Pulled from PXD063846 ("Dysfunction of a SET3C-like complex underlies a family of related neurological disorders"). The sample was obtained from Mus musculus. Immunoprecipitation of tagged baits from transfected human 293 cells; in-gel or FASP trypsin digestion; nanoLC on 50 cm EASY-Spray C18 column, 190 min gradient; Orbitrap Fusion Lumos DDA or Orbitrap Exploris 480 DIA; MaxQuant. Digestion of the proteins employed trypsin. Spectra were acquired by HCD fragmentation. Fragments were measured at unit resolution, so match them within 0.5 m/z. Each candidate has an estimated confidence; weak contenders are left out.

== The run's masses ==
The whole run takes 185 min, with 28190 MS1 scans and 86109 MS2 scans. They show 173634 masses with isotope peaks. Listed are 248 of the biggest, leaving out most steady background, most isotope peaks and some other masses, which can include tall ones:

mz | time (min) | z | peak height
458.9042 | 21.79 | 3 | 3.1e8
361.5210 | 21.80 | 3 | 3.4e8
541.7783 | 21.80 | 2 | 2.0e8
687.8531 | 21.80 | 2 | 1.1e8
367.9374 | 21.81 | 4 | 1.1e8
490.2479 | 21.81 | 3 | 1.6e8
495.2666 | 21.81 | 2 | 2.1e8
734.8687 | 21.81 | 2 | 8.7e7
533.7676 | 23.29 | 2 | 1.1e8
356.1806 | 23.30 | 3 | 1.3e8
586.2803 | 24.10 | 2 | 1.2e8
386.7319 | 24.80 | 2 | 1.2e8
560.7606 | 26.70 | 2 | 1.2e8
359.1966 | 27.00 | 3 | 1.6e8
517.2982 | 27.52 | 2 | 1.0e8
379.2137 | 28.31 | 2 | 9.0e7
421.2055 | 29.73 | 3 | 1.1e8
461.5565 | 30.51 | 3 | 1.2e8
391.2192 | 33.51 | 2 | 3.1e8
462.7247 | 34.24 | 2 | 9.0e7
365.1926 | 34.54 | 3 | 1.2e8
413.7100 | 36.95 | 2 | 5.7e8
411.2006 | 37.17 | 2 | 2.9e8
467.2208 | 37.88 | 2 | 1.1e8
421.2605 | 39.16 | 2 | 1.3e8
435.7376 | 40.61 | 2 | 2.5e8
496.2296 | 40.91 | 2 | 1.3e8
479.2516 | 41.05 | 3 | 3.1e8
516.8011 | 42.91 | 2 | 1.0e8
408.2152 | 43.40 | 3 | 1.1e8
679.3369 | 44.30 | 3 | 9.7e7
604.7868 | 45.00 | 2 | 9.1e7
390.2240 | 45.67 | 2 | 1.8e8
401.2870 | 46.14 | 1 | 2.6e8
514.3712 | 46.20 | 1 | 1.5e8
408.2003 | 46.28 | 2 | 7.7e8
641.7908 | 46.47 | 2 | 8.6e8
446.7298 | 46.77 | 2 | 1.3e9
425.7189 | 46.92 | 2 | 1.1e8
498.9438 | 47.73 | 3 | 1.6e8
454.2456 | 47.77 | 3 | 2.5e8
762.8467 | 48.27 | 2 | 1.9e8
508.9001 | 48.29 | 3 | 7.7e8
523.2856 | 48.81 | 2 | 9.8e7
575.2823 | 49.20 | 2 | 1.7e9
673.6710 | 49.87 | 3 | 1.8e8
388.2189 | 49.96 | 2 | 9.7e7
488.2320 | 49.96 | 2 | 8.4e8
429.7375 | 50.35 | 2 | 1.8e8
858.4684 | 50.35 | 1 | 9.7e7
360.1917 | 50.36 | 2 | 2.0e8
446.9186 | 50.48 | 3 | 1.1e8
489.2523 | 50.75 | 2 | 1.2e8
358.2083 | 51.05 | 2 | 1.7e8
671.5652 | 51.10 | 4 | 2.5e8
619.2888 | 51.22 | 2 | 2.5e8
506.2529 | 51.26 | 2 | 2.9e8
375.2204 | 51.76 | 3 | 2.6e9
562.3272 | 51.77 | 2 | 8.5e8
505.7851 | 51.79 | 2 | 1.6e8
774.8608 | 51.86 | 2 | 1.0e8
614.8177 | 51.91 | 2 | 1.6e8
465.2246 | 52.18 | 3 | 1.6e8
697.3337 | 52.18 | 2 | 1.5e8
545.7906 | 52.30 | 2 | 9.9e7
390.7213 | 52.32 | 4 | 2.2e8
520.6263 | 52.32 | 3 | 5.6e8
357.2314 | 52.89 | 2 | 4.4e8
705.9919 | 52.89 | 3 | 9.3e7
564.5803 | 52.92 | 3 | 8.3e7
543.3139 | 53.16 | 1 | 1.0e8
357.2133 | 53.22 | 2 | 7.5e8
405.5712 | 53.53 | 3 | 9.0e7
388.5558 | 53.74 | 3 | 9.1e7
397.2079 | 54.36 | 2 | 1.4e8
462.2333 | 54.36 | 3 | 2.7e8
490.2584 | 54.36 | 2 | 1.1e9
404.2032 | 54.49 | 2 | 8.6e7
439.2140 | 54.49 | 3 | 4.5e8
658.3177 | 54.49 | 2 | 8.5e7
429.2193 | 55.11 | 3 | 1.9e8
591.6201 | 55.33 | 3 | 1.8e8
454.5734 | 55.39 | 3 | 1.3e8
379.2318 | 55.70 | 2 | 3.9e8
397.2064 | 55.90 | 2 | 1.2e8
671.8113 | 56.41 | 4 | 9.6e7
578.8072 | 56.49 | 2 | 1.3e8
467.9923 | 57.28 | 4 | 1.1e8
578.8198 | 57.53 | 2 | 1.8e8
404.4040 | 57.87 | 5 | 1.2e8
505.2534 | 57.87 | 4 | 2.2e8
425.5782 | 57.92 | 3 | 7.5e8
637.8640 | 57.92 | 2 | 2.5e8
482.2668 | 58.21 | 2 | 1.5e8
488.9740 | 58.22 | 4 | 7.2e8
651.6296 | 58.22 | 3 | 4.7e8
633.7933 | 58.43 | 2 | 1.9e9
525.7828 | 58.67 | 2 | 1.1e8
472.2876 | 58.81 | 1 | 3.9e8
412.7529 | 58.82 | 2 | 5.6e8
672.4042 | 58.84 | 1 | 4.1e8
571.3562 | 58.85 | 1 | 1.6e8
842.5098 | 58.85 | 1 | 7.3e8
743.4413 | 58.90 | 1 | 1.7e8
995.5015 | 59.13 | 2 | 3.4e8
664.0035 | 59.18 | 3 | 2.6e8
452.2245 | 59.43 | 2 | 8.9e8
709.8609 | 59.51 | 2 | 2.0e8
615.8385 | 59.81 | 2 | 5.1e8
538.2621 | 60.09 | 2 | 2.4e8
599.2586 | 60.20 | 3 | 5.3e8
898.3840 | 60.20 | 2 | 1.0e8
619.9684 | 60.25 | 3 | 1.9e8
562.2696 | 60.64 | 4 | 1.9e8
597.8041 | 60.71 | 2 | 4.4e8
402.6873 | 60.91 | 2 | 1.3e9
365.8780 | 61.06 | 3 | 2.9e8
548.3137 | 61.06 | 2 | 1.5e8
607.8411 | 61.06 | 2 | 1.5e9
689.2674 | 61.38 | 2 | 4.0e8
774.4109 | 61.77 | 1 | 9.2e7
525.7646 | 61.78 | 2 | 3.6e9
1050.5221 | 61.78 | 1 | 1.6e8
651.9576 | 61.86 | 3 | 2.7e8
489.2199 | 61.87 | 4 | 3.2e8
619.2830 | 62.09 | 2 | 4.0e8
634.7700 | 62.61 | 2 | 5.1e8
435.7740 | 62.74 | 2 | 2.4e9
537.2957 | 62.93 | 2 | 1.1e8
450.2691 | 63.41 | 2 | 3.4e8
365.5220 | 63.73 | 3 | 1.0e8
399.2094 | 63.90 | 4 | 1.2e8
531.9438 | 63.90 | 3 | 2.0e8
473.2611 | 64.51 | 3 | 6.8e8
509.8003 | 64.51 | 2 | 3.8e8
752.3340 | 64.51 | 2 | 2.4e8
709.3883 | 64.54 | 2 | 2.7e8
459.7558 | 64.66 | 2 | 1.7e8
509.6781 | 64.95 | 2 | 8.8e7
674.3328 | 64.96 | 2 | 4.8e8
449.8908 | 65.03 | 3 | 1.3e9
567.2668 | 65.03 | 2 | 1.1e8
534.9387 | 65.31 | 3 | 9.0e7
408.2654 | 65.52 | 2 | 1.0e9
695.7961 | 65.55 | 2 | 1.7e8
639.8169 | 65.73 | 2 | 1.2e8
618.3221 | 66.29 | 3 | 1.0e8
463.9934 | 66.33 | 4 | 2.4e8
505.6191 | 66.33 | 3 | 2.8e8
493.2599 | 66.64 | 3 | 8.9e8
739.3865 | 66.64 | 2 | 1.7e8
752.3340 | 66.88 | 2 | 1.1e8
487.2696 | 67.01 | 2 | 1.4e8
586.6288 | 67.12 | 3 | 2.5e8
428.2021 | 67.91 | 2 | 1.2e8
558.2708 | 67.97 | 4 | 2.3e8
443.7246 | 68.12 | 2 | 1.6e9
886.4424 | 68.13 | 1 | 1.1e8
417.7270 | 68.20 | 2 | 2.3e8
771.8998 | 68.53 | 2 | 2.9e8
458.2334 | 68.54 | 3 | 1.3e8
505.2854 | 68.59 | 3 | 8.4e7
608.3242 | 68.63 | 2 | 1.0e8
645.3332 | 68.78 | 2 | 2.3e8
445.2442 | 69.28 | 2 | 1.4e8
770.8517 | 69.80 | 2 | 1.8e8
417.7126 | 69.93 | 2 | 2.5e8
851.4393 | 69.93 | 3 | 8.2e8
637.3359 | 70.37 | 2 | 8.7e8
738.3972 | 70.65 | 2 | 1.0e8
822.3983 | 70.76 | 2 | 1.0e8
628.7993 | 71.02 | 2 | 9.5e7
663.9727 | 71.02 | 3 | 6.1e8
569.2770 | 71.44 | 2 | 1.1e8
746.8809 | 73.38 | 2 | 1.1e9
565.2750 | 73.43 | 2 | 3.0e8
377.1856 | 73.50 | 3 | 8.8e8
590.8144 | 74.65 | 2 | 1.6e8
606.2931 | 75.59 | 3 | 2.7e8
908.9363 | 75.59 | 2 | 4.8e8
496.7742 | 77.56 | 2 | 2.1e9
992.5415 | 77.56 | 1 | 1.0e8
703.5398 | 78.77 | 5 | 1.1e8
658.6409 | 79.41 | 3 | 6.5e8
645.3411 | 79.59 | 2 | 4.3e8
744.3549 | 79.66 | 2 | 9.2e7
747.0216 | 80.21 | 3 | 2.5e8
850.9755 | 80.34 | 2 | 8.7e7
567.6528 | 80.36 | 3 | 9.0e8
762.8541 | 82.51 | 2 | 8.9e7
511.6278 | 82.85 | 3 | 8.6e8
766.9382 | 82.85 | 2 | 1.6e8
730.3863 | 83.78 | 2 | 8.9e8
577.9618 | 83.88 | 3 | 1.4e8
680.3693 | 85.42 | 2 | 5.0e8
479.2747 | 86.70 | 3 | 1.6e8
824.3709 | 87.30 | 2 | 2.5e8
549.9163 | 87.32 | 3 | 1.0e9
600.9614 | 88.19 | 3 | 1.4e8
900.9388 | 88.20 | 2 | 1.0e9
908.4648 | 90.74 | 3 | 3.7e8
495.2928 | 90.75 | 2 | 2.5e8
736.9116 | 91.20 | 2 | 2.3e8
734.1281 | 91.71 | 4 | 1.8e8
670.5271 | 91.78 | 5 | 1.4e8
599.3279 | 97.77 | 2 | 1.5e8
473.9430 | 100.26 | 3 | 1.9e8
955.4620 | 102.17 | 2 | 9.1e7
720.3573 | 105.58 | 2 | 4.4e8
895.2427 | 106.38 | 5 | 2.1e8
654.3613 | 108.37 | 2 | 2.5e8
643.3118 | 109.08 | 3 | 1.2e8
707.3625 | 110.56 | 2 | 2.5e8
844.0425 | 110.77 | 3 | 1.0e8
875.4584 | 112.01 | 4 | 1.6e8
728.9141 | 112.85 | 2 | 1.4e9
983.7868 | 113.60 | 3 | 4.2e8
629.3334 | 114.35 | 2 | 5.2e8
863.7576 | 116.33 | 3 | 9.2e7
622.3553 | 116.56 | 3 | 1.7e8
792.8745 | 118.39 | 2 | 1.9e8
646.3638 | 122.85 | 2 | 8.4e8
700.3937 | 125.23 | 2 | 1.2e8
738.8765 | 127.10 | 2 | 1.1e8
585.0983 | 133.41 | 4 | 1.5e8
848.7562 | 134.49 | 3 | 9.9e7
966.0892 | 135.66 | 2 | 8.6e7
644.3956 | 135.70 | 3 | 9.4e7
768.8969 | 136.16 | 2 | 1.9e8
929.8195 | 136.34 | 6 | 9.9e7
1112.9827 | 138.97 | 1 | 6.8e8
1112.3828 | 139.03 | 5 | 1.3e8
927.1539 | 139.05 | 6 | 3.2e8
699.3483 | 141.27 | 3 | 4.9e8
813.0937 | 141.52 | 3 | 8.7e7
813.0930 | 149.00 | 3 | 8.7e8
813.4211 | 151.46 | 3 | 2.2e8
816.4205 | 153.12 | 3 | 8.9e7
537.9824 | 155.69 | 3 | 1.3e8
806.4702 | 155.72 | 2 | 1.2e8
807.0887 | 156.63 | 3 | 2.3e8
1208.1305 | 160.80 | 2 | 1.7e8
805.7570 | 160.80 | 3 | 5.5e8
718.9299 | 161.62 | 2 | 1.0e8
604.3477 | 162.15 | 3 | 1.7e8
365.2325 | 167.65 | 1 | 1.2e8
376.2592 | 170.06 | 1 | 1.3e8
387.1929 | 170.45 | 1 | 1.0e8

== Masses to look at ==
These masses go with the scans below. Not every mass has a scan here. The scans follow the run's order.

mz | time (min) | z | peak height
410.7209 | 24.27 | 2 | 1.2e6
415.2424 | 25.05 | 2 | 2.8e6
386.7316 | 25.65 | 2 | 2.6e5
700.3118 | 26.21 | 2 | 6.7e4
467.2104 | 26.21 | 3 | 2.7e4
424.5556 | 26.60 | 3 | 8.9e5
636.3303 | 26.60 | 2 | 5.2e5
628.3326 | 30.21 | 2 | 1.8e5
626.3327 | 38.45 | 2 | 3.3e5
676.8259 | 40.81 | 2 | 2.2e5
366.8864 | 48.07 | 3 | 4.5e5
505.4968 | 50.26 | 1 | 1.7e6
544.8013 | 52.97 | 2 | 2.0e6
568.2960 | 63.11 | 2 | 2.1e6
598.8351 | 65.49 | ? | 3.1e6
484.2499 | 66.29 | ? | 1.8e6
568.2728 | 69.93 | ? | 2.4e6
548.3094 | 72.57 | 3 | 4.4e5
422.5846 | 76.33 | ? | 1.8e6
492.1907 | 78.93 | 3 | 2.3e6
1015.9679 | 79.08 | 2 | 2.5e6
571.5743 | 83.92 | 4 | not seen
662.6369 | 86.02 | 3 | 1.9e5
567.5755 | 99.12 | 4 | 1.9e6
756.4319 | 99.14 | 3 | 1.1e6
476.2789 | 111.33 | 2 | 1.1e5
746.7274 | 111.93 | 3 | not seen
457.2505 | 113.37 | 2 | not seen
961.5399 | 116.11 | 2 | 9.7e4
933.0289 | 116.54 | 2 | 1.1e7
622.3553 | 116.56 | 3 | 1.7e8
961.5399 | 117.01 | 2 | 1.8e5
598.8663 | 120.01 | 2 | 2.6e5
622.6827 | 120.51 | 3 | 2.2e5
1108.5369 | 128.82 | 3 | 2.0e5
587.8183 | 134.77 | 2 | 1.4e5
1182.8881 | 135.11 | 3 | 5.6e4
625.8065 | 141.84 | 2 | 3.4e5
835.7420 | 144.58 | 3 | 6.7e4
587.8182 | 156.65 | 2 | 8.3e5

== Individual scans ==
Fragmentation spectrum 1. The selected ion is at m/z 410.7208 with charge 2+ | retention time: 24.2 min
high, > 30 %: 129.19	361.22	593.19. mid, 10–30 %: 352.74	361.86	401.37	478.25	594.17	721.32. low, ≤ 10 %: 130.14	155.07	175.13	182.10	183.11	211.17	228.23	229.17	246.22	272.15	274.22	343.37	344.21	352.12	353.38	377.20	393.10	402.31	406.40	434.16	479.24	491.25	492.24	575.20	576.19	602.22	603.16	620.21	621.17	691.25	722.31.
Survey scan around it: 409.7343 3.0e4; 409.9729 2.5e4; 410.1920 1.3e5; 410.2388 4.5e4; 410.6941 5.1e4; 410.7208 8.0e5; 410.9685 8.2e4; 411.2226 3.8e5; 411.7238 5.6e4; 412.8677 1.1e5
Best candidate: VKDTMAR
Match probability: 0.99
Interpreted peaks: y1 = 175.13 | b3 = 343.37 | y6^2+ = 361.22 | y3 = 377.20 | p-H2O^2+ = 401.37 | y4 = 478.25 | y4 M+1 = 479.24 | y5 = 593.19 | y5 M+1 = 594.17 | y6 = 721.32 | y6 M+1 = 722.31

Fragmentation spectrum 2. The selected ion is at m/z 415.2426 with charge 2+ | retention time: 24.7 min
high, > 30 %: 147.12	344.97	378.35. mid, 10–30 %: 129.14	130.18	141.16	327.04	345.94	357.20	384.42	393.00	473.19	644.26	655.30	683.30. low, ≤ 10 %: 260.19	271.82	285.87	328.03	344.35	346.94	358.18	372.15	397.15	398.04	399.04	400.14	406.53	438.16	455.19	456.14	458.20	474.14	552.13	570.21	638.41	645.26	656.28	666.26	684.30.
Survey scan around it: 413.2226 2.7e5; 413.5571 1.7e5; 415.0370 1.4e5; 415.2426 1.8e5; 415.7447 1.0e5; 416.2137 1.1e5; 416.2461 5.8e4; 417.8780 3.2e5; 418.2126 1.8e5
Best candidate: K(cam)GETPLK
Match probability: 0.30
Other candidates: KGE(cam)TPLK, probability 0.25; (cam)-KGETPLK, probability 0.20
The doubt is over which residue is modified.
Interpreted peaks under the best match: y1-H2O = 129.14 | y1 = 147.12 | y2 = 260.19 | y3 = 357.20 | y3 M+1 = 358.18 | b3 = 372.15 | b4-H2O = 455.19 | y4 = 458.20 | b4 = 473.19 | b4 M+1 = 474.14 | b5-H2O = 552.13 | b5 = 570.21 | y6 = 644.26 | y6 M+1 = 645.26 | a6 = 655.30 | b6-NH3 = 666.26 | b6 = 683.30 | b6 M+1 = 684.30

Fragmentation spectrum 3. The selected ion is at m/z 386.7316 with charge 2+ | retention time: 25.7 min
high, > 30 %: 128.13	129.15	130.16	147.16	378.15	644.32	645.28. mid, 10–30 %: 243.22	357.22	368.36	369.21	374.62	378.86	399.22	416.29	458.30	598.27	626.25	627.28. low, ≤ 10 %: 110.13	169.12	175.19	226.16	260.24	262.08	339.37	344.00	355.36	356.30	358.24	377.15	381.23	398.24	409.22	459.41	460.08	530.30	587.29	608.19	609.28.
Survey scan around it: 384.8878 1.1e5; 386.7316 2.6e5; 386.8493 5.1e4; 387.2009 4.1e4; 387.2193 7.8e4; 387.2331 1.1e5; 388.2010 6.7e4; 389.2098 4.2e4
Best candidate: KGETPLK
Match probability: 0.99
Interpreted peaks: y1-H2O = 129.15 | y1 = 147.16 | b2-NH3 = 169.12 | y2-NH3 = 243.22 | y2 = 260.24 | y3 = 357.22 | y3 M+1 = 358.24 | p-H2O^2+ = 378.15 | b4-H2O = 398.24 | b4-NH3 = 399.22 | b4 = 416.29 | y4 = 458.30 | y5 = 587.29 | b6-NH3 = 609.28 | b6 = 626.25 | y6 = 644.32 | y6 M+1 = 645.28

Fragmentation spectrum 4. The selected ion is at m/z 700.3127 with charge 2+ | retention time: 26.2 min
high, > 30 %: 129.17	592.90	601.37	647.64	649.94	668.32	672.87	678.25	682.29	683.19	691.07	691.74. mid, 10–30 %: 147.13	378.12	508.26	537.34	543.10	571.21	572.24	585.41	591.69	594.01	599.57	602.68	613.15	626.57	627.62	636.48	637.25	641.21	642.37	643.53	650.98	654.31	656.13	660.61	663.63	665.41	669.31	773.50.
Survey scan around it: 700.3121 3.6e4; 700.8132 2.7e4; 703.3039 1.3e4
Best candidate: TPQC(cam)YKEDGSSK
Match probability: 0.90
Interpreted peaks: y1-H2O = 129.17 | y1 = 147.13 | y4 = 378.12 | y9^2+ = 537.34 | y10^2+ = 601.37 | y11^2+ = 649.94 | p-H2O^2+ = 691.07

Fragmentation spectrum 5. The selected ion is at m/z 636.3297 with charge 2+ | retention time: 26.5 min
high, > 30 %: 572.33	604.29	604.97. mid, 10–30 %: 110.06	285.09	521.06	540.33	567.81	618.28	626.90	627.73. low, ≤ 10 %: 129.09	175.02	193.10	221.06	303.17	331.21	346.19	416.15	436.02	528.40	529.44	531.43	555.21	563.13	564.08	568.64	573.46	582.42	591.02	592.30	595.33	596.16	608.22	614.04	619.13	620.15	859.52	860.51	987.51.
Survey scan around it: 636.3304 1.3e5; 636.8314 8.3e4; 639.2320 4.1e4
Best candidate: HM(ox)QNSEIIRK
Match probability: 0.99
Interpreted peaks: y1-H2O = 129.09 | b2 = 285.09 | y2 = 303.17 | y3 = 416.15 | y4 = 529.44 | y9^2+ = 567.81 | b5-H2O = 596.16 | y7 = 859.52 | y7 M+1 = 860.51 | y8 = 987.51

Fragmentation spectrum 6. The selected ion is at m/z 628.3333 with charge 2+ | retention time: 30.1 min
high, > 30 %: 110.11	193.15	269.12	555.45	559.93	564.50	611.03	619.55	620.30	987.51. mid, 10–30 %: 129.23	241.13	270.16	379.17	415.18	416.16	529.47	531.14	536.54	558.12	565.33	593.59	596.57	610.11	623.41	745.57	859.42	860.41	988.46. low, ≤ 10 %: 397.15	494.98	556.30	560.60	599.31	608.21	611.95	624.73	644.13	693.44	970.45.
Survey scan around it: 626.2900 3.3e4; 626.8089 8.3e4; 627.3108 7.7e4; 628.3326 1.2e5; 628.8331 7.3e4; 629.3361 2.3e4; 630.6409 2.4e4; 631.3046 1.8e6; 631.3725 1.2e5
Against scan 5, the neutral mass is about 15.99 Da lighter. Shared peaks include scan 5's y3, y4, y7 and y8. Moved by the same mass, divided by the ion's charge: scan 5's b2 to 269.12, y9^2+ to 559.93.
Best candidate: HMQNSEIIRK
Match probability: 0.99
Interpreted peaks: a2 = 241.13 | b2 = 269.12 | b3-H2O = 379.17 | b3 = 397.15 | y3 = 416.16 | y4 = 529.47 | b9^2+ = 555.45 | y9^2+ = 559.93 | p-H2O^2+ = 619.55 | p-NH3^2+ = 620.30 | y6 = 745.57 | y7 = 859.42 | y8-NH3 = 970.45 | y8 = 987.51 | y8 M+1 = 988.46

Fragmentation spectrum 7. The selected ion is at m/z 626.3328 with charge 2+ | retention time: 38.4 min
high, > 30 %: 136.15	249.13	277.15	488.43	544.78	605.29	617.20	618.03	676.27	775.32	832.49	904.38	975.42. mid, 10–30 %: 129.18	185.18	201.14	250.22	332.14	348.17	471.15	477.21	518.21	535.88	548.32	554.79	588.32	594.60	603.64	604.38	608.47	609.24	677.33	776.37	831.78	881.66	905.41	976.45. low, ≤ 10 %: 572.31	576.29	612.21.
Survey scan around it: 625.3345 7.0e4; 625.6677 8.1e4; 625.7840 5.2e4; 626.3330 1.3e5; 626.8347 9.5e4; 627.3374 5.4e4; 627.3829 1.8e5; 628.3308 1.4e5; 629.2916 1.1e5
Best candidate: YLAEVASGEK(cam)K
Match probability: 0.75
Interpreted peaks: a2 = 249.13 | b2 = 277.15 | y2 = 332.14 | b3 = 348.17 | b4 = 477.21 | y9^2+ = 488.43 | y4 = 518.21 | y10-H2O^2+ = 535.88 | y10^2+ = 544.78 | b5 = 576.29 | y5-NH3 = 588.32 | y5 = 605.29 | p-H2O^2+ = 617.20 | y6 = 676.27 | y6 M+1 = 677.33 | y7 = 775.32 | y7 M+1 = 776.37 | y8 = 904.38 | y8 M+1 = 905.41 | y9 = 975.42 | y9 M+1 = 976.45

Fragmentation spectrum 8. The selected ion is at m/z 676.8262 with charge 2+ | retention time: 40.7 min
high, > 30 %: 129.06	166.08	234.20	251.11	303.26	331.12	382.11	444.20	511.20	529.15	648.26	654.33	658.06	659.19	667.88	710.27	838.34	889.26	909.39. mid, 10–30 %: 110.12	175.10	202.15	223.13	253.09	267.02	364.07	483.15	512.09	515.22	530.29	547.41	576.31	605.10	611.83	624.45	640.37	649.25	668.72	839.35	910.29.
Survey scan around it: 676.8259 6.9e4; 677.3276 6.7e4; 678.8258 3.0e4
Best candidate: (cam)-SGELAQEYDKR
Match probability: 0.85
Interpreted peaks: y1 = 175.10 | b2 = 202.15 | y2 = 303.26 | b3 = 331.12 | b4 = 444.20 | b5 = 515.22 | y9^2+ = 576.31 | y10^2+ = 605.10 | p-H2O^2+ = 667.88 | y5 = 710.27 | y6 = 838.34 | y6 M+1 = 839.35 | y7 = 909.39 | y7 M+1 = 910.29

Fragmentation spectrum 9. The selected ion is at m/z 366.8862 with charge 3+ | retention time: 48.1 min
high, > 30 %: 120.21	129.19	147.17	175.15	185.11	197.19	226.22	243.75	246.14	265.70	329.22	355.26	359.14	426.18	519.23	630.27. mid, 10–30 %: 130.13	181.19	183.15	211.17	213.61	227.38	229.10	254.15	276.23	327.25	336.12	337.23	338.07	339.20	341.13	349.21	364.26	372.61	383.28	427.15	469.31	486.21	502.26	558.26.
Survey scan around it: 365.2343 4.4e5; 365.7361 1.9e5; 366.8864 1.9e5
Best candidate: KIIPQC(cam)IAR
Match probability: 0.99
Interpreted peaks: y1 = 175.15 | y2-NH3 = 229.10 | y2 = 246.14 | a3 = 327.25 | b3-H2O = 337.23 | b3 = 355.26 | y3 = 359.14 | y6^2+ = 372.61 | y4-NH3 = 502.26 | y4 = 519.23

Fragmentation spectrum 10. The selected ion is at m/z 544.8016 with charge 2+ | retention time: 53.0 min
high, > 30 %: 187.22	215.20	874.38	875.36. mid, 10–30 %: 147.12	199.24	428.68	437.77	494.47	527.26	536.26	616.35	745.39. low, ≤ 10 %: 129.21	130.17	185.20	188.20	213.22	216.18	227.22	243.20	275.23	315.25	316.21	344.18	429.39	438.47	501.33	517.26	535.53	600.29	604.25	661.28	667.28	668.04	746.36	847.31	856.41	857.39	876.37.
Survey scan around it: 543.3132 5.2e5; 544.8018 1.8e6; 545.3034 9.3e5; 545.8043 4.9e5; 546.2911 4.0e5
Best candidate: TLEENQVKK
Match probability: 0.99
Interpreted peaks: y1 = 147.12 | a2 = 187.22 | b2 = 215.20 | y2 = 275.23 | a3 = 316.21 | b3 = 344.18 | y7-H2O^2+ = 428.68 | y7^2+ = 437.77 | y8^2+ = 494.47 | y5 = 616.35 | y6 = 745.39 | y6 M+1 = 746.36 | y7-H2O = 856.41 | y7 = 874.38 | y7 M+1 = 875.36

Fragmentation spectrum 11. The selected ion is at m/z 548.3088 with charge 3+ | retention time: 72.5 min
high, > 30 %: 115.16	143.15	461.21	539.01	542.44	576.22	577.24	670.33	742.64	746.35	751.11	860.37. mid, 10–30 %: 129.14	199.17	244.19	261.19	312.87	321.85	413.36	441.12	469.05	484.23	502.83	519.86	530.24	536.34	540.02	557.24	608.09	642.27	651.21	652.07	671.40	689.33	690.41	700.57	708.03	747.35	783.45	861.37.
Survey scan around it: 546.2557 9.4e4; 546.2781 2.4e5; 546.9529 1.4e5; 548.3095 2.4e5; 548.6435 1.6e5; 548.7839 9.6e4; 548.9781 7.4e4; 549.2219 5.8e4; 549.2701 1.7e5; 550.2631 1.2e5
Best candidate: AATGK(cam)AILNGIDSINK
Match probability: 0.70
Interpreted peaks: a2 = 115.16 | y1-H2O = 129.14 | b2 = 143.15 | y2 = 261.19 | y4 = 461.21 | p-H2O^3+ = 542.44 | b6 = 557.24 | y5 = 576.22 | y5 M+1 = 577.24 | b7 = 670.33 | b7 M+1 = 671.40 | y6 = 689.33 | y13^2+ = 700.57 | y7 = 746.35 | y7 M+1 = 747.35 | y14^2+ = 751.11 | b8 = 783.45 | y8 = 860.37 | y8 M+1 = 861.37

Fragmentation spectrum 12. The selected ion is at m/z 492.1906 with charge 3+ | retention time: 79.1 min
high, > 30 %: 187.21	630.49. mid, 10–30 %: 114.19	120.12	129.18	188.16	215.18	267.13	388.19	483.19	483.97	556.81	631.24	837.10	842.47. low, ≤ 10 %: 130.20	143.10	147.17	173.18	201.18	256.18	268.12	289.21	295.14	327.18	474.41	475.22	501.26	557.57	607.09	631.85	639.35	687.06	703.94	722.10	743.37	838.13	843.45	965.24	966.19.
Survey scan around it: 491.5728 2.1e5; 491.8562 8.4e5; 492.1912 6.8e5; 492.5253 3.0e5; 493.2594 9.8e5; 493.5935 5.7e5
Best candidate: DADGAFTC(cam)C(cam)TNDK
Match probability: 0.90
Interpreted peaks: imm. F = 120.12 | y1-H2O = 129.18 | y1 = 147.17 | b2 = 187.21 | b6^2+ = 289.21

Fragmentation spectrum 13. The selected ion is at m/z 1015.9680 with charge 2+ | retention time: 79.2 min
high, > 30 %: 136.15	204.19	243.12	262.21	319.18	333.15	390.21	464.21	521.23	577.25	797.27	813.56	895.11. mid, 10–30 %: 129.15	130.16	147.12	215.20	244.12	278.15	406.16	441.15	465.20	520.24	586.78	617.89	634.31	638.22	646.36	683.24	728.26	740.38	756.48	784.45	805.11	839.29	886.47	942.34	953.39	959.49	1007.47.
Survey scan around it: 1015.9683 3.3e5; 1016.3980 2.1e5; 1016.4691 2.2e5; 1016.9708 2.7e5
Best candidate: none found

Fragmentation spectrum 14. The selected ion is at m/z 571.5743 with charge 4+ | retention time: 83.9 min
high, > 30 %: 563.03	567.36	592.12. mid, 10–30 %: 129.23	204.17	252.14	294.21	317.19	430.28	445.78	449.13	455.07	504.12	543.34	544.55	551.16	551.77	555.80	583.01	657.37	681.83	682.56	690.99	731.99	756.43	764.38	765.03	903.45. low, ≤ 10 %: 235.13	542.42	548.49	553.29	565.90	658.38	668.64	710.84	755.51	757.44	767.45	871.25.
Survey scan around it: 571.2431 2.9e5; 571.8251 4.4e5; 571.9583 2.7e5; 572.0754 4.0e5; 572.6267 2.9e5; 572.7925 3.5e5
Best candidate: unassigned

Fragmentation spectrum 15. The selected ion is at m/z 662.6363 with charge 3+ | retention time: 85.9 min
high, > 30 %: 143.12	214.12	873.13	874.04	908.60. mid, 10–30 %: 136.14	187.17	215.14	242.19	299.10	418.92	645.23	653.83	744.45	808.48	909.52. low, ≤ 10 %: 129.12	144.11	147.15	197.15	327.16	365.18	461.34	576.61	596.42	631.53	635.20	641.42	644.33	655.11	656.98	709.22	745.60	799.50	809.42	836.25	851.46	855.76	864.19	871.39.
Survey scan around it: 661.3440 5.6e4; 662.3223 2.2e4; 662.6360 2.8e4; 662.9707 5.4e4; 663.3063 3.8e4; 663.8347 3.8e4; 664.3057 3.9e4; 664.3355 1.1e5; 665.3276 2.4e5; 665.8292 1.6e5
Best candidate: (cam)-LAEQAERYDEMVESMK
Match probability: 0.85
Interpreted peaks: y1-H2O = 129.12 | imm. Y = 136.14 | a1 = 143.12 | y1 = 147.15 | a2 = 214.12 | b2 = 242.19 | y3 = 365.18 | y10-H2O^2+ = 635.20 | y10^2+ = 644.33 | p-H2O^3+ = 656.98 | y11^2+ = 709.22 | y12^2+ = 744.45 | y13-H2O^2+ = 799.50 | y13^2+ = 808.48 | y7-NH3 = 836.25 | y14^2+ = 873.13 | y15^2+ = 908.60

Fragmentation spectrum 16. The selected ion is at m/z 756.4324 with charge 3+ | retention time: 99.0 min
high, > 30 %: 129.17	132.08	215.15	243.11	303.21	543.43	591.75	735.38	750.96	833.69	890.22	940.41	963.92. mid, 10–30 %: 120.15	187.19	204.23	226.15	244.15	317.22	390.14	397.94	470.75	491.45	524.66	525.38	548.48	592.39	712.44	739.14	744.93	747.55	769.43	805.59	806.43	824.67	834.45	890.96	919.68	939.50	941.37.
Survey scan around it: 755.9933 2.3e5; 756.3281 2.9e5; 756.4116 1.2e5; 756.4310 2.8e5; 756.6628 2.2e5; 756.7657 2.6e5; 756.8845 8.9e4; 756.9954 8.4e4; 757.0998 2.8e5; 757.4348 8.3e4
Best candidate: KGETPLK(cam)VANSPTMVNLLLGK
Match probability: 0.25
Other candidates: K(cam)GETPLKVANSPTMVNLLLGK, probability 0.05
The doubt is over which residue is modified.
Interpreted peaks under the best match: y1-H2O = 129.17 | y2-NH3 = 187.19 | y2 = 204.23 | y3 = 317.22 | b9^2+ = 491.45 | y5-H2O = 525.38 | y5 = 543.43 | b10^2+ = 548.48 | b11^2+ = 591.75 | b14-H2O^2+ = 747.55 | b17^2+ = 919.68

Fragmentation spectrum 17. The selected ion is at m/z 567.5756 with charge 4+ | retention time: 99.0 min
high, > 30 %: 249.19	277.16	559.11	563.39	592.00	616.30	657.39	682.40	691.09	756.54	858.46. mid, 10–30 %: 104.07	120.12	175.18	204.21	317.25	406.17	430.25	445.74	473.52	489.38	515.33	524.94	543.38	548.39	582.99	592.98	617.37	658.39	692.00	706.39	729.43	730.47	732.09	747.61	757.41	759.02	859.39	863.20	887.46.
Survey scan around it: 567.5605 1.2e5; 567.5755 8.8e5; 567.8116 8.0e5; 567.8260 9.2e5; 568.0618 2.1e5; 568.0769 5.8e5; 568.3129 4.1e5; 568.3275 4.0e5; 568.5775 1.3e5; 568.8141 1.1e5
Best candidate: K(cam)GETPLKVANSPTMVNLLLGK
Match probability: 0.45
Other candidates: (cam)-KGETPLKVANSPTMVNLLLGK, probability 0.15; KGETPLK(cam)VANSPTMVNLLLGK, probability 0.10
The doubt is over which residue is modified.
Interpreted peaks under the best match: imm. M = 104.07 | y2 = 204.21 | y3 = 317.25 | b7^2+ = 406.17 | y4 = 430.25 | y5 = 543.38 | b10^2+ = 548.39 | p-H2O^4+ = 563.39 | b11-H2O^2+ = 582.99 | b11^2+ = 592.00 | y6 = 657.39 | y6 M+1 = 658.39 | b13^2+ = 691.09 | b14-H2O^2+ = 747.61 | y7 = 756.54 | y7 M+1 = 757.41 | b16^2+ = 863.20 | y8 = 887.46

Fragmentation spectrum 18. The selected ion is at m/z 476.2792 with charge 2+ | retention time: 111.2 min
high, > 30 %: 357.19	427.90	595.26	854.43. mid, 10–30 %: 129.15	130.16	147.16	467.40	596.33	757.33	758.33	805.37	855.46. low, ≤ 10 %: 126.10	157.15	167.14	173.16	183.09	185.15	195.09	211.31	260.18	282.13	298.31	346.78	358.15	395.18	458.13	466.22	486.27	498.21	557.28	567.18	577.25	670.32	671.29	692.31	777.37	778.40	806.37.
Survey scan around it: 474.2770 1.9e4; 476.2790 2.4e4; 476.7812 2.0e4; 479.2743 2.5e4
Best candidate: PPSLAEPLK
Match probability: 0.99
Interpreted peaks: y1-H2O = 129.15 | y1 = 147.16 | a2 = 167.14 | b2 = 195.09 | y2 = 260.18 | b3 = 282.13 | y3 = 357.19 | y3 M+1 = 358.15 | b4 = 395.18 | y8^2+ = 427.90 | b5 = 466.22 | p-H2O^2+ = 467.40 | y4 = 486.27 | y5 = 557.28 | b6-H2O = 577.25 | b6 = 595.26 | b6 M+1 = 596.33 | y6 = 670.32 | y6 M+1 = 671.29 | b7 = 692.31 | y7 = 757.33 | y7 M+1 = 758.33 | a8 = 777.37 | b8 = 805.37 | b8 M+1 = 806.37 | y8 = 854.43 | y8 M+1 = 855.46

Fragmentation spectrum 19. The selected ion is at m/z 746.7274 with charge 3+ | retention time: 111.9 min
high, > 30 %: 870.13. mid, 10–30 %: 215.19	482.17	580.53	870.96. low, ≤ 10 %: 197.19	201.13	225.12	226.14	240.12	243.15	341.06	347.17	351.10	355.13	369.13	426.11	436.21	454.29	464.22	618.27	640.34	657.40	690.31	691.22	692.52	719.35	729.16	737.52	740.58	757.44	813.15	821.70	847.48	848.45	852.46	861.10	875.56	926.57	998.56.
Best candidate: ELGSLPQEAFEK(cam)YQTLSLK
Match probability: 0.65
Other candidates: ELGSLPQEAFE(cam)KYQTLSLK, probability 0.05
The doubt is over which residue is modified.
Interpreted peaks under the best match: a2 = 215.19 | b2-H2O = 225.12 | y3 = 347.17 | b4-H2O = 369.13 | b5-H2O = 482.17 | y14^3+ = 580.53 | y10^2+ = 657.40 | y12^2+ = 757.44 | y13^2+ = 821.70 | y7 = 852.46 | y14^2+ = 870.13 | y15^2+ = 926.57 | y17^2+ = 998.56

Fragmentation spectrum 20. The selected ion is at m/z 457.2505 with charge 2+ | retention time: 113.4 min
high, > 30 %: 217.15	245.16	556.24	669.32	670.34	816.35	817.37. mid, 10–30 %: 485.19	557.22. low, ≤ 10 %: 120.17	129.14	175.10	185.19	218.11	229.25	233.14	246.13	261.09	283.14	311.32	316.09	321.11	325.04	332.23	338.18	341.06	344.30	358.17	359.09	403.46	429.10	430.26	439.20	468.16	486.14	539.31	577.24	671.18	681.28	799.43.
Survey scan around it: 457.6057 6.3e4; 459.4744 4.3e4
Best candidate: PFIAFYR
Match probability: 0.99
Interpreted peaks: imm. F = 120.17 | y1 = 175.10 | a2 = 217.15 | b2 = 245.16 | y2-NH3 = 321.11 | y2 = 338.18 | b3 = 358.17 | b3 M+1 = 359.09 | b4 = 429.10 | y3-NH3 = 468.16 | y3 = 485.19 | y3 M+1 = 486.14 | y4 = 556.24 | y4 M+1 = 557.22 | y5 = 669.32 | y5 M+1 = 670.34 | y6 = 816.35 | y6 M+1 = 817.37

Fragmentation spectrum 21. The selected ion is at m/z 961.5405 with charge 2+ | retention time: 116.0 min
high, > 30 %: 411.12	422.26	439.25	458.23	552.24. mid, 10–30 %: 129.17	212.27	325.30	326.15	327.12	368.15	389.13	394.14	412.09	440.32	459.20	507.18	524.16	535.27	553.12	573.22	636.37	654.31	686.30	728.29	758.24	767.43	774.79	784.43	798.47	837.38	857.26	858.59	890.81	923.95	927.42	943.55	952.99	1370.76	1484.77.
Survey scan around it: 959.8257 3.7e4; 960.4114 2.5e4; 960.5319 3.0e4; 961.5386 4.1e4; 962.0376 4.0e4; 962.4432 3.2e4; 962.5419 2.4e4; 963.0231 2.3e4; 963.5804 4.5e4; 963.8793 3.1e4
Best candidate: GGPNIITLADIVK(cam)DPVSR
Match probability: 0.75
Interpreted peaks: b3 = 212.27 | b4 = 326.15 | a5 = 411.12 | b5-NH3 = 422.26 | b5 = 439.25 | b5 M+1 = 440.32 | y4 = 458.23 | y4 M+1 = 459.20 | b6-NH3 = 535.27 | b6 = 552.24 | y5 = 573.22 | b7-NH3 = 636.37 | y12^2+ = 686.30 | y6 = 758.24 | b9 = 837.38 | y7 = 857.26 | y12 = 1370.76

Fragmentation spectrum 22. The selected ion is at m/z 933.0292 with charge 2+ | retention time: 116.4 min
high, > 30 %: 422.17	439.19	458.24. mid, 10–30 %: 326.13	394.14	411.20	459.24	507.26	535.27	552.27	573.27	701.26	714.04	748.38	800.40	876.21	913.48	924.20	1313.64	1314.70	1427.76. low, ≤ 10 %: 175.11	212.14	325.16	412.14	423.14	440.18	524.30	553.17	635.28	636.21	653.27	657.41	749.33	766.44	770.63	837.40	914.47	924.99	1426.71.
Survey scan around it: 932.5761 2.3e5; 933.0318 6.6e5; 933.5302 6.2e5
Best candidate: GGPNIITLADIVKDPVSR
Match probability: 0.99
Interpreted peaks: y1 = 175.11 | b3 = 212.14 | b4 = 326.13 | a5 = 411.20 | b5-NH3 = 422.17 | b5-NH3 M+1 = 423.14 | b5 = 439.19 | y4 = 458.24 | y4 M+1 = 459.24 | a6 = 524.30 | b6-NH3 = 535.27 | b6 = 552.27 | b6 M+1 = 553.17 | y5 = 573.27 | b7-H2O = 635.28 | b7 = 653.27 | y12^2+ = 657.41 | y6 = 701.26 | y13^2+ = 714.04 | b8-H2O = 748.38 | b8 = 766.44 | y14^2+ = 770.63 | y7 = 800.40 | b9 = 837.40 | y16^2+ = 876.21 | y8 = 913.48 | y8 M+1 = 914.47 | p-H2O^2+ = 924.20 | y12 = 1313.64 | y12 M+1 = 1314.70 | y13 = 1426.71

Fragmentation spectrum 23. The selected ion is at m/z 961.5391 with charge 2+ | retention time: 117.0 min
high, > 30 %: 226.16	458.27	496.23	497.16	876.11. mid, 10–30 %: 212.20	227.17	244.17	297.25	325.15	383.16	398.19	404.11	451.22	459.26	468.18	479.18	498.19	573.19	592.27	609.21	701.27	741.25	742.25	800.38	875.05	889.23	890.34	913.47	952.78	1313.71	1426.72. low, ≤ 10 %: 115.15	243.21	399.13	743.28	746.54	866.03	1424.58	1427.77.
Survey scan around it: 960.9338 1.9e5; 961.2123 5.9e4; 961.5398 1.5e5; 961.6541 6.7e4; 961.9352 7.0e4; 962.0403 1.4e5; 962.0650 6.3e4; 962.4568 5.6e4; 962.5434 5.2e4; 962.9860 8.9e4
Against scan 22, the neutral mass is about 57.02 Da heavier. The peaks in common include scan 22's y4, y5, y6, y7, y8, y12, y13 and y16^2+. Shifted by that mass: scan 22's b4 to 383.16, b5 to 496.23, b6 to 609.21.
Best candidate: (cam)-GGPNIITLADIVKDPVSR
Match probability: 0.70
Interpreted peaks: b1 = 115.15 | b4 = 383.16 | y4 = 458.27 | y4 M+1 = 459.26 | a5 = 468.18 | b5-NH3 = 479.18 | b5 = 496.23 | y5 = 573.19 | b6-NH3 = 592.27 | b6 = 609.21 | y6 = 701.27 | y7 = 800.38 | y16^2+ = 876.11 | y8 = 913.47 | p-H2O^2+ = 952.78 | y12 = 1313.71 | y13 = 1426.72 | y13 M+1 = 1427.77

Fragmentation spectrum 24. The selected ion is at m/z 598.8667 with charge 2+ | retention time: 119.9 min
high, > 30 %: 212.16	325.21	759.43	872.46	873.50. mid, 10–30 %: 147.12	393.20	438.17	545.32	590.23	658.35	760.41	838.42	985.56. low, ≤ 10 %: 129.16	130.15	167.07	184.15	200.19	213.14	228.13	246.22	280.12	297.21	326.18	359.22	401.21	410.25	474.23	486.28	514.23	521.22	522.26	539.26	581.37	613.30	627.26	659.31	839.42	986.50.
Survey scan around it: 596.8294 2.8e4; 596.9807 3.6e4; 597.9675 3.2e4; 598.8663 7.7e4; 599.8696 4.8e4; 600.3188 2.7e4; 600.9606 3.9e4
Best candidate: PNIITLADIVK
Match probability: 0.99
Interpreted peaks: y1-H2O = 129.16 | y1 = 147.12 | a2 = 184.15 | b2 = 212.16 | y2-H2O = 228.13 | y2 = 246.22 | a3 = 297.21 | b3 = 325.21 | y3 = 359.22 | a4 = 410.25 | b4 = 438.17 | y4 = 474.23 | b5-H2O = 521.22 | b5 = 539.26 | y5 = 545.32 | y6 = 658.35 | y6 M+1 = 659.31 | y7 = 759.43 | y7 M+1 = 760.41 | b8 = 838.42 | b8 M+1 = 839.42 | y8 = 872.46 | y8 M+1 = 873.50 | y9 = 985.56 | y9 M+1 = 986.50

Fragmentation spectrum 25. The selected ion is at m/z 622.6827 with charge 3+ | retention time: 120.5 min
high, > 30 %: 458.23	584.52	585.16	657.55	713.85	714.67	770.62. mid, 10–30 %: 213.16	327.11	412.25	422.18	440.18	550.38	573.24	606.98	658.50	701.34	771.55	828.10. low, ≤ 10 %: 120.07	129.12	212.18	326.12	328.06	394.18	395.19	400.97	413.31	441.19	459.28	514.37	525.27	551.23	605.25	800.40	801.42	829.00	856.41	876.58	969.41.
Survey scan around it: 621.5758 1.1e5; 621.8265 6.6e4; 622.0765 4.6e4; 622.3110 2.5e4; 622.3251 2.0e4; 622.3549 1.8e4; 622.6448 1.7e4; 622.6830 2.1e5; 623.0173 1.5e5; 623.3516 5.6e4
Relative to scan 22, the neutral mass is about 0.98 Da heavier. Shared peaks include that scan's y4, y5, y6, y7, y12^2+, y13^2+, y14^2+ and y16^2+.
Best candidate: GGPN(deam)IITLADIVKDPVSR
Match probability: 0.98
Interpreted peaks: b3 = 212.18 | b4 = 327.11 | a5 = 412.25 | b5-H2O = 422.18 | b5 = 440.18 | y4 = 458.23 | y4 M+1 = 459.28 | y10^2+ = 550.38 | y5 = 573.24 | y11^2+ = 606.98 | y12^2+ = 657.55 | y6 = 701.34 | y13^2+ = 713.85 | y14^2+ = 770.62 | y7 = 800.40 | y15^2+ = 828.10 | y16^2+ = 876.58

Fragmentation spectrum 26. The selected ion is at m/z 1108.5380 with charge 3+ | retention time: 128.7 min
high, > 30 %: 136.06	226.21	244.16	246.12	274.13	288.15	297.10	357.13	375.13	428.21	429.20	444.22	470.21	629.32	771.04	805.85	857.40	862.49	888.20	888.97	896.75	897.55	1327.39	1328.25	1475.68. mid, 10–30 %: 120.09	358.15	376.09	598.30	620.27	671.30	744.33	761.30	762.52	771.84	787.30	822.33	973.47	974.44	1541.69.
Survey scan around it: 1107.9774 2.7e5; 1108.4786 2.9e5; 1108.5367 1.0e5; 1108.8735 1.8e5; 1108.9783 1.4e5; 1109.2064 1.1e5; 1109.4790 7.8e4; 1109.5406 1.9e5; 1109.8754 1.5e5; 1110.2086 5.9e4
Best candidate: C(cam)ITPQAPQC(cam)YAEYVTYTGSYLLDGKPLSK
Match probability: 0.90
Interpreted peaks: imm. Y = 136.06 | a2 = 246.12 | b2 = 274.13 | b3-H2O = 357.13 | b3 = 375.13 | b3 M+1 = 376.09 | y4 = 444.22 | y6 = 629.32 | b6 = 671.30 | y7 = 744.33 | y14-H2O^2+ = 762.52 | y15^2+ = 822.33 | y8 = 857.40 | b16^2+ = 973.47 | y23^2+ = 1327.39 | y26^2+ = 1475.68 | y14 = 1541.69

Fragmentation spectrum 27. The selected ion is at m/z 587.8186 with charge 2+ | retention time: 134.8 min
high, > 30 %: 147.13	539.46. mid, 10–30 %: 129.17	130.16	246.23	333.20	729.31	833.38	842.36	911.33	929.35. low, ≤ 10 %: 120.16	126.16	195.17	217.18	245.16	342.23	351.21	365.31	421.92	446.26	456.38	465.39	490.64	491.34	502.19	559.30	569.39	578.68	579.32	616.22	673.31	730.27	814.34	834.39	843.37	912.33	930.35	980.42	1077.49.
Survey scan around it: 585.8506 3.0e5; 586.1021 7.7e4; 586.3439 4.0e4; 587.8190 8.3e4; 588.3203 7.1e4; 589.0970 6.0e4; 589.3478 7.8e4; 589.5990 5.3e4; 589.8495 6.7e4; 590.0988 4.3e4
Best candidate: PPFC(cam)NLLSVK
Match probability: 0.99
Interpreted peaks: imm. F = 120.16 | y1-H2O = 129.17 | y1 = 147.13 | b2 = 195.17 | y2 = 246.23 | y3 = 333.20 | b3 = 342.23 | y4 = 446.26 | y8^2+ = 490.64 | b4 = 502.19 | y9^2+ = 539.46 | y5 = 559.30 | b5 = 616.22 | y6 = 673.31 | b6 = 729.31 | b6 M+1 = 730.27 | a7 = 814.34 | y7 = 833.38 | y7 M+1 = 834.39 | b7 = 842.36 | b7 M+1 = 843.37 | b8-H2O = 911.33 | b8-H2O M+1 = 912.33 | b8 = 929.35 | b8 M+1 = 930.35 | y8 = 980.42 | y9 = 1077.49

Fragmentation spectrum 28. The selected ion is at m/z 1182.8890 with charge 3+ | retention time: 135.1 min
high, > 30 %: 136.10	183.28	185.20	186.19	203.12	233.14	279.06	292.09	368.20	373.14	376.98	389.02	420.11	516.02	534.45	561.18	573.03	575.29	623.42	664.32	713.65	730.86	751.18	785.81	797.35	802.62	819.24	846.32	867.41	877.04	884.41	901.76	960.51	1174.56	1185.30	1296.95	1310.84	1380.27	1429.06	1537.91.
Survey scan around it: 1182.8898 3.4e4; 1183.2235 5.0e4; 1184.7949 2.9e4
Best candidate: none found

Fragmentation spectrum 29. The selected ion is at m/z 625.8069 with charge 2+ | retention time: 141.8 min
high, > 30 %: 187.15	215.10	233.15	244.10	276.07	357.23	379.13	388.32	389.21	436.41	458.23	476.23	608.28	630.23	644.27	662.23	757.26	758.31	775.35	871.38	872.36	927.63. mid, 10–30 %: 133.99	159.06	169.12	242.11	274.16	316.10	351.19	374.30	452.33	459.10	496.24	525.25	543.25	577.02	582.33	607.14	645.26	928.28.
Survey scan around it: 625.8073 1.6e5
Best candidate: QFISWLQDVD
Match probability: 0.98
Interpreted peaks: y1 = 133.99 | imm. W = 159.06 | y2 = 233.15 | b2 = 276.07 | b3 = 389.21 | b4-H2O = 458.23 | y4 or b4 = 476.23 | b5-H2O = 644.27 | b5 = 662.23 | y6 = 775.35

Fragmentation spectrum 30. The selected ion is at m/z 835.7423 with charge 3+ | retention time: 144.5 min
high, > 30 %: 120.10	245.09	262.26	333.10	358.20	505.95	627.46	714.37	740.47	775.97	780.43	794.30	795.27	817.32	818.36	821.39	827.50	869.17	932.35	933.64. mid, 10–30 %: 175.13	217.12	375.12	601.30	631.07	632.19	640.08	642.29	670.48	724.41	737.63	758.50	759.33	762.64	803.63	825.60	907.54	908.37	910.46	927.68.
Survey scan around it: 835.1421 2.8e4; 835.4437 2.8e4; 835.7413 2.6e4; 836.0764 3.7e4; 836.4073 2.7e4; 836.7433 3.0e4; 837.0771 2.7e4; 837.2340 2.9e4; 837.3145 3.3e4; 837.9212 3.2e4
Best candidate: FNAC(cam)FESVATNIDEIYK(cam)ALSR
Match probability: 0.65
Interpreted peaks: imm. F = 120.10 | y1 = 175.13 | y2 or b2 = 262.26 | b3 = 333.10 | y3 = 375.12 | b5 = 640.08 | y12^2+ = 740.47 | y13^2+ = 775.97 | y6 = 794.30 | y14^2+ = 825.60 | y15^2+ = 869.17 | y7 = 907.54 | y16^2+ = 933.64

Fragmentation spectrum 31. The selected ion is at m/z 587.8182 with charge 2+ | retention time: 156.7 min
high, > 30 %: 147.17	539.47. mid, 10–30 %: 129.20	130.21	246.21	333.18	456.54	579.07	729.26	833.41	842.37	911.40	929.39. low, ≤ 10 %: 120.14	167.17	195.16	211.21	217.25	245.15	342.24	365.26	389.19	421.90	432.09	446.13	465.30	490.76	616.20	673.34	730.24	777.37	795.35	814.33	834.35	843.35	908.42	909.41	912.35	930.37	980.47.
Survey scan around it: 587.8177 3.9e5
Same precursor as scan 27, but 22 min later. Recurring here: scan 27's y2, y3, y4, y6, y7, y8, y8^2+ and y9^2+.
Best candidate: PPFC(cam)NLLSVK
Match probability: 0.99
Interpreted peaks: imm. F = 120.14 | y1-H2O = 129.20 | y1 = 147.17 | a2 = 167.17 | b2 = 195.16 | y2 = 246.21 | y3 = 333.18 | b3 = 342.24 | y4 = 446.13 | y8^2+ = 490.76 | y9^2+ = 539.47 | p-H2O^2+ = 579.07 | b5 = 616.20 | y6 = 673.34 | b6 = 729.26 | b6 M+1 = 730.24 | a7 = 814.33 | y7 = 833.41 | y7 M+1 = 834.35 | b7 = 842.37 | b7 M+1 = 843.35 | b8-H2O = 911.40 | b8 = 929.39 | b8 M+1 = 930.37 | y8 = 980.47

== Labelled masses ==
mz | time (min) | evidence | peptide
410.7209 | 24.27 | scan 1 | VKDTMAR
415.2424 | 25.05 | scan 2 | K(cam)GETPLK (only a guess)
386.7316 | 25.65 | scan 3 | KGETPLK
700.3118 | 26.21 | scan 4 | TPQC(cam)YKEDGSSK
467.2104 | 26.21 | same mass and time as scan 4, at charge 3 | TPQC(cam)YKEDGSSK
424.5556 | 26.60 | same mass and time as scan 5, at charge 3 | HM(ox)QNSEIIRK
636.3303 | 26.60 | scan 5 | HM(ox)QNSEIIRK
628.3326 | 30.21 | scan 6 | HMQNSEIIRK
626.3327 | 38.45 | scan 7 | YLAEVASGEK(cam)K (uncertain)
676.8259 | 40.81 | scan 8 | (cam)-SGELAQEYDKR
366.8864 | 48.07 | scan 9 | KIIPQC(cam)IAR
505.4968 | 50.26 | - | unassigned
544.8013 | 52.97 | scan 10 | TLEENQVKK
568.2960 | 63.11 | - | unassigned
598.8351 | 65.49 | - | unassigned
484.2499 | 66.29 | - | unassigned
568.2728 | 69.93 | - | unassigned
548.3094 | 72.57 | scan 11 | AATGK(cam)AILNGIDSINK (uncertain)
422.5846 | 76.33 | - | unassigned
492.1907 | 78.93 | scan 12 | DADGAFTC(cam)C(cam)TNDK
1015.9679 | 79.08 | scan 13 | unassigned
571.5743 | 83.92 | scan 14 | unassigned
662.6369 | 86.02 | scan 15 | (cam)-LAEQAERYDEMVESMK
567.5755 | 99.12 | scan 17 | K(cam)GETPLKVANSPTMVNLLLGK (only a guess)
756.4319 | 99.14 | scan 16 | KGETPLK(cam)VANSPTMVNLLLGK (only a guess)
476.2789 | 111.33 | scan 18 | PPSLAEPLK
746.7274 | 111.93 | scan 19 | ELGSLPQEAFEK(cam)YQTLSLK (uncertain)
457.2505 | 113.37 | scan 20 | PFIAFYR
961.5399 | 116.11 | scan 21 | GGPNIITLADIVK(cam)DPVSR (uncertain)
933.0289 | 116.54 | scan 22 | GGPNIITLADIVKDPVSR
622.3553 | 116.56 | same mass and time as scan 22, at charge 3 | GGPNIITLADIVKDPVSR
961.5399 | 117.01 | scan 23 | (cam)-GGPNIITLADIVKDPVSR (uncertain)
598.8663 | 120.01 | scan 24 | PNIITLADIVK
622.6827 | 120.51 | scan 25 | GGPN(deam)IITLADIVKDPVSR
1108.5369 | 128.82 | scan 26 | C(cam)ITPQAPQC(cam)YAEYVTYTGSYLLDGKPLSK
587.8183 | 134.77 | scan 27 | PPFC(cam)NLLSVK
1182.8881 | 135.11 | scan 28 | unassigned
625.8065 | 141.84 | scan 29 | QFISWLQDVD
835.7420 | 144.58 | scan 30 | FNAC(cam)FESVATNIDEIYK(cam)ALSR (uncertain)
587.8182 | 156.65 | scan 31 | PPFC(cam)NLLSVK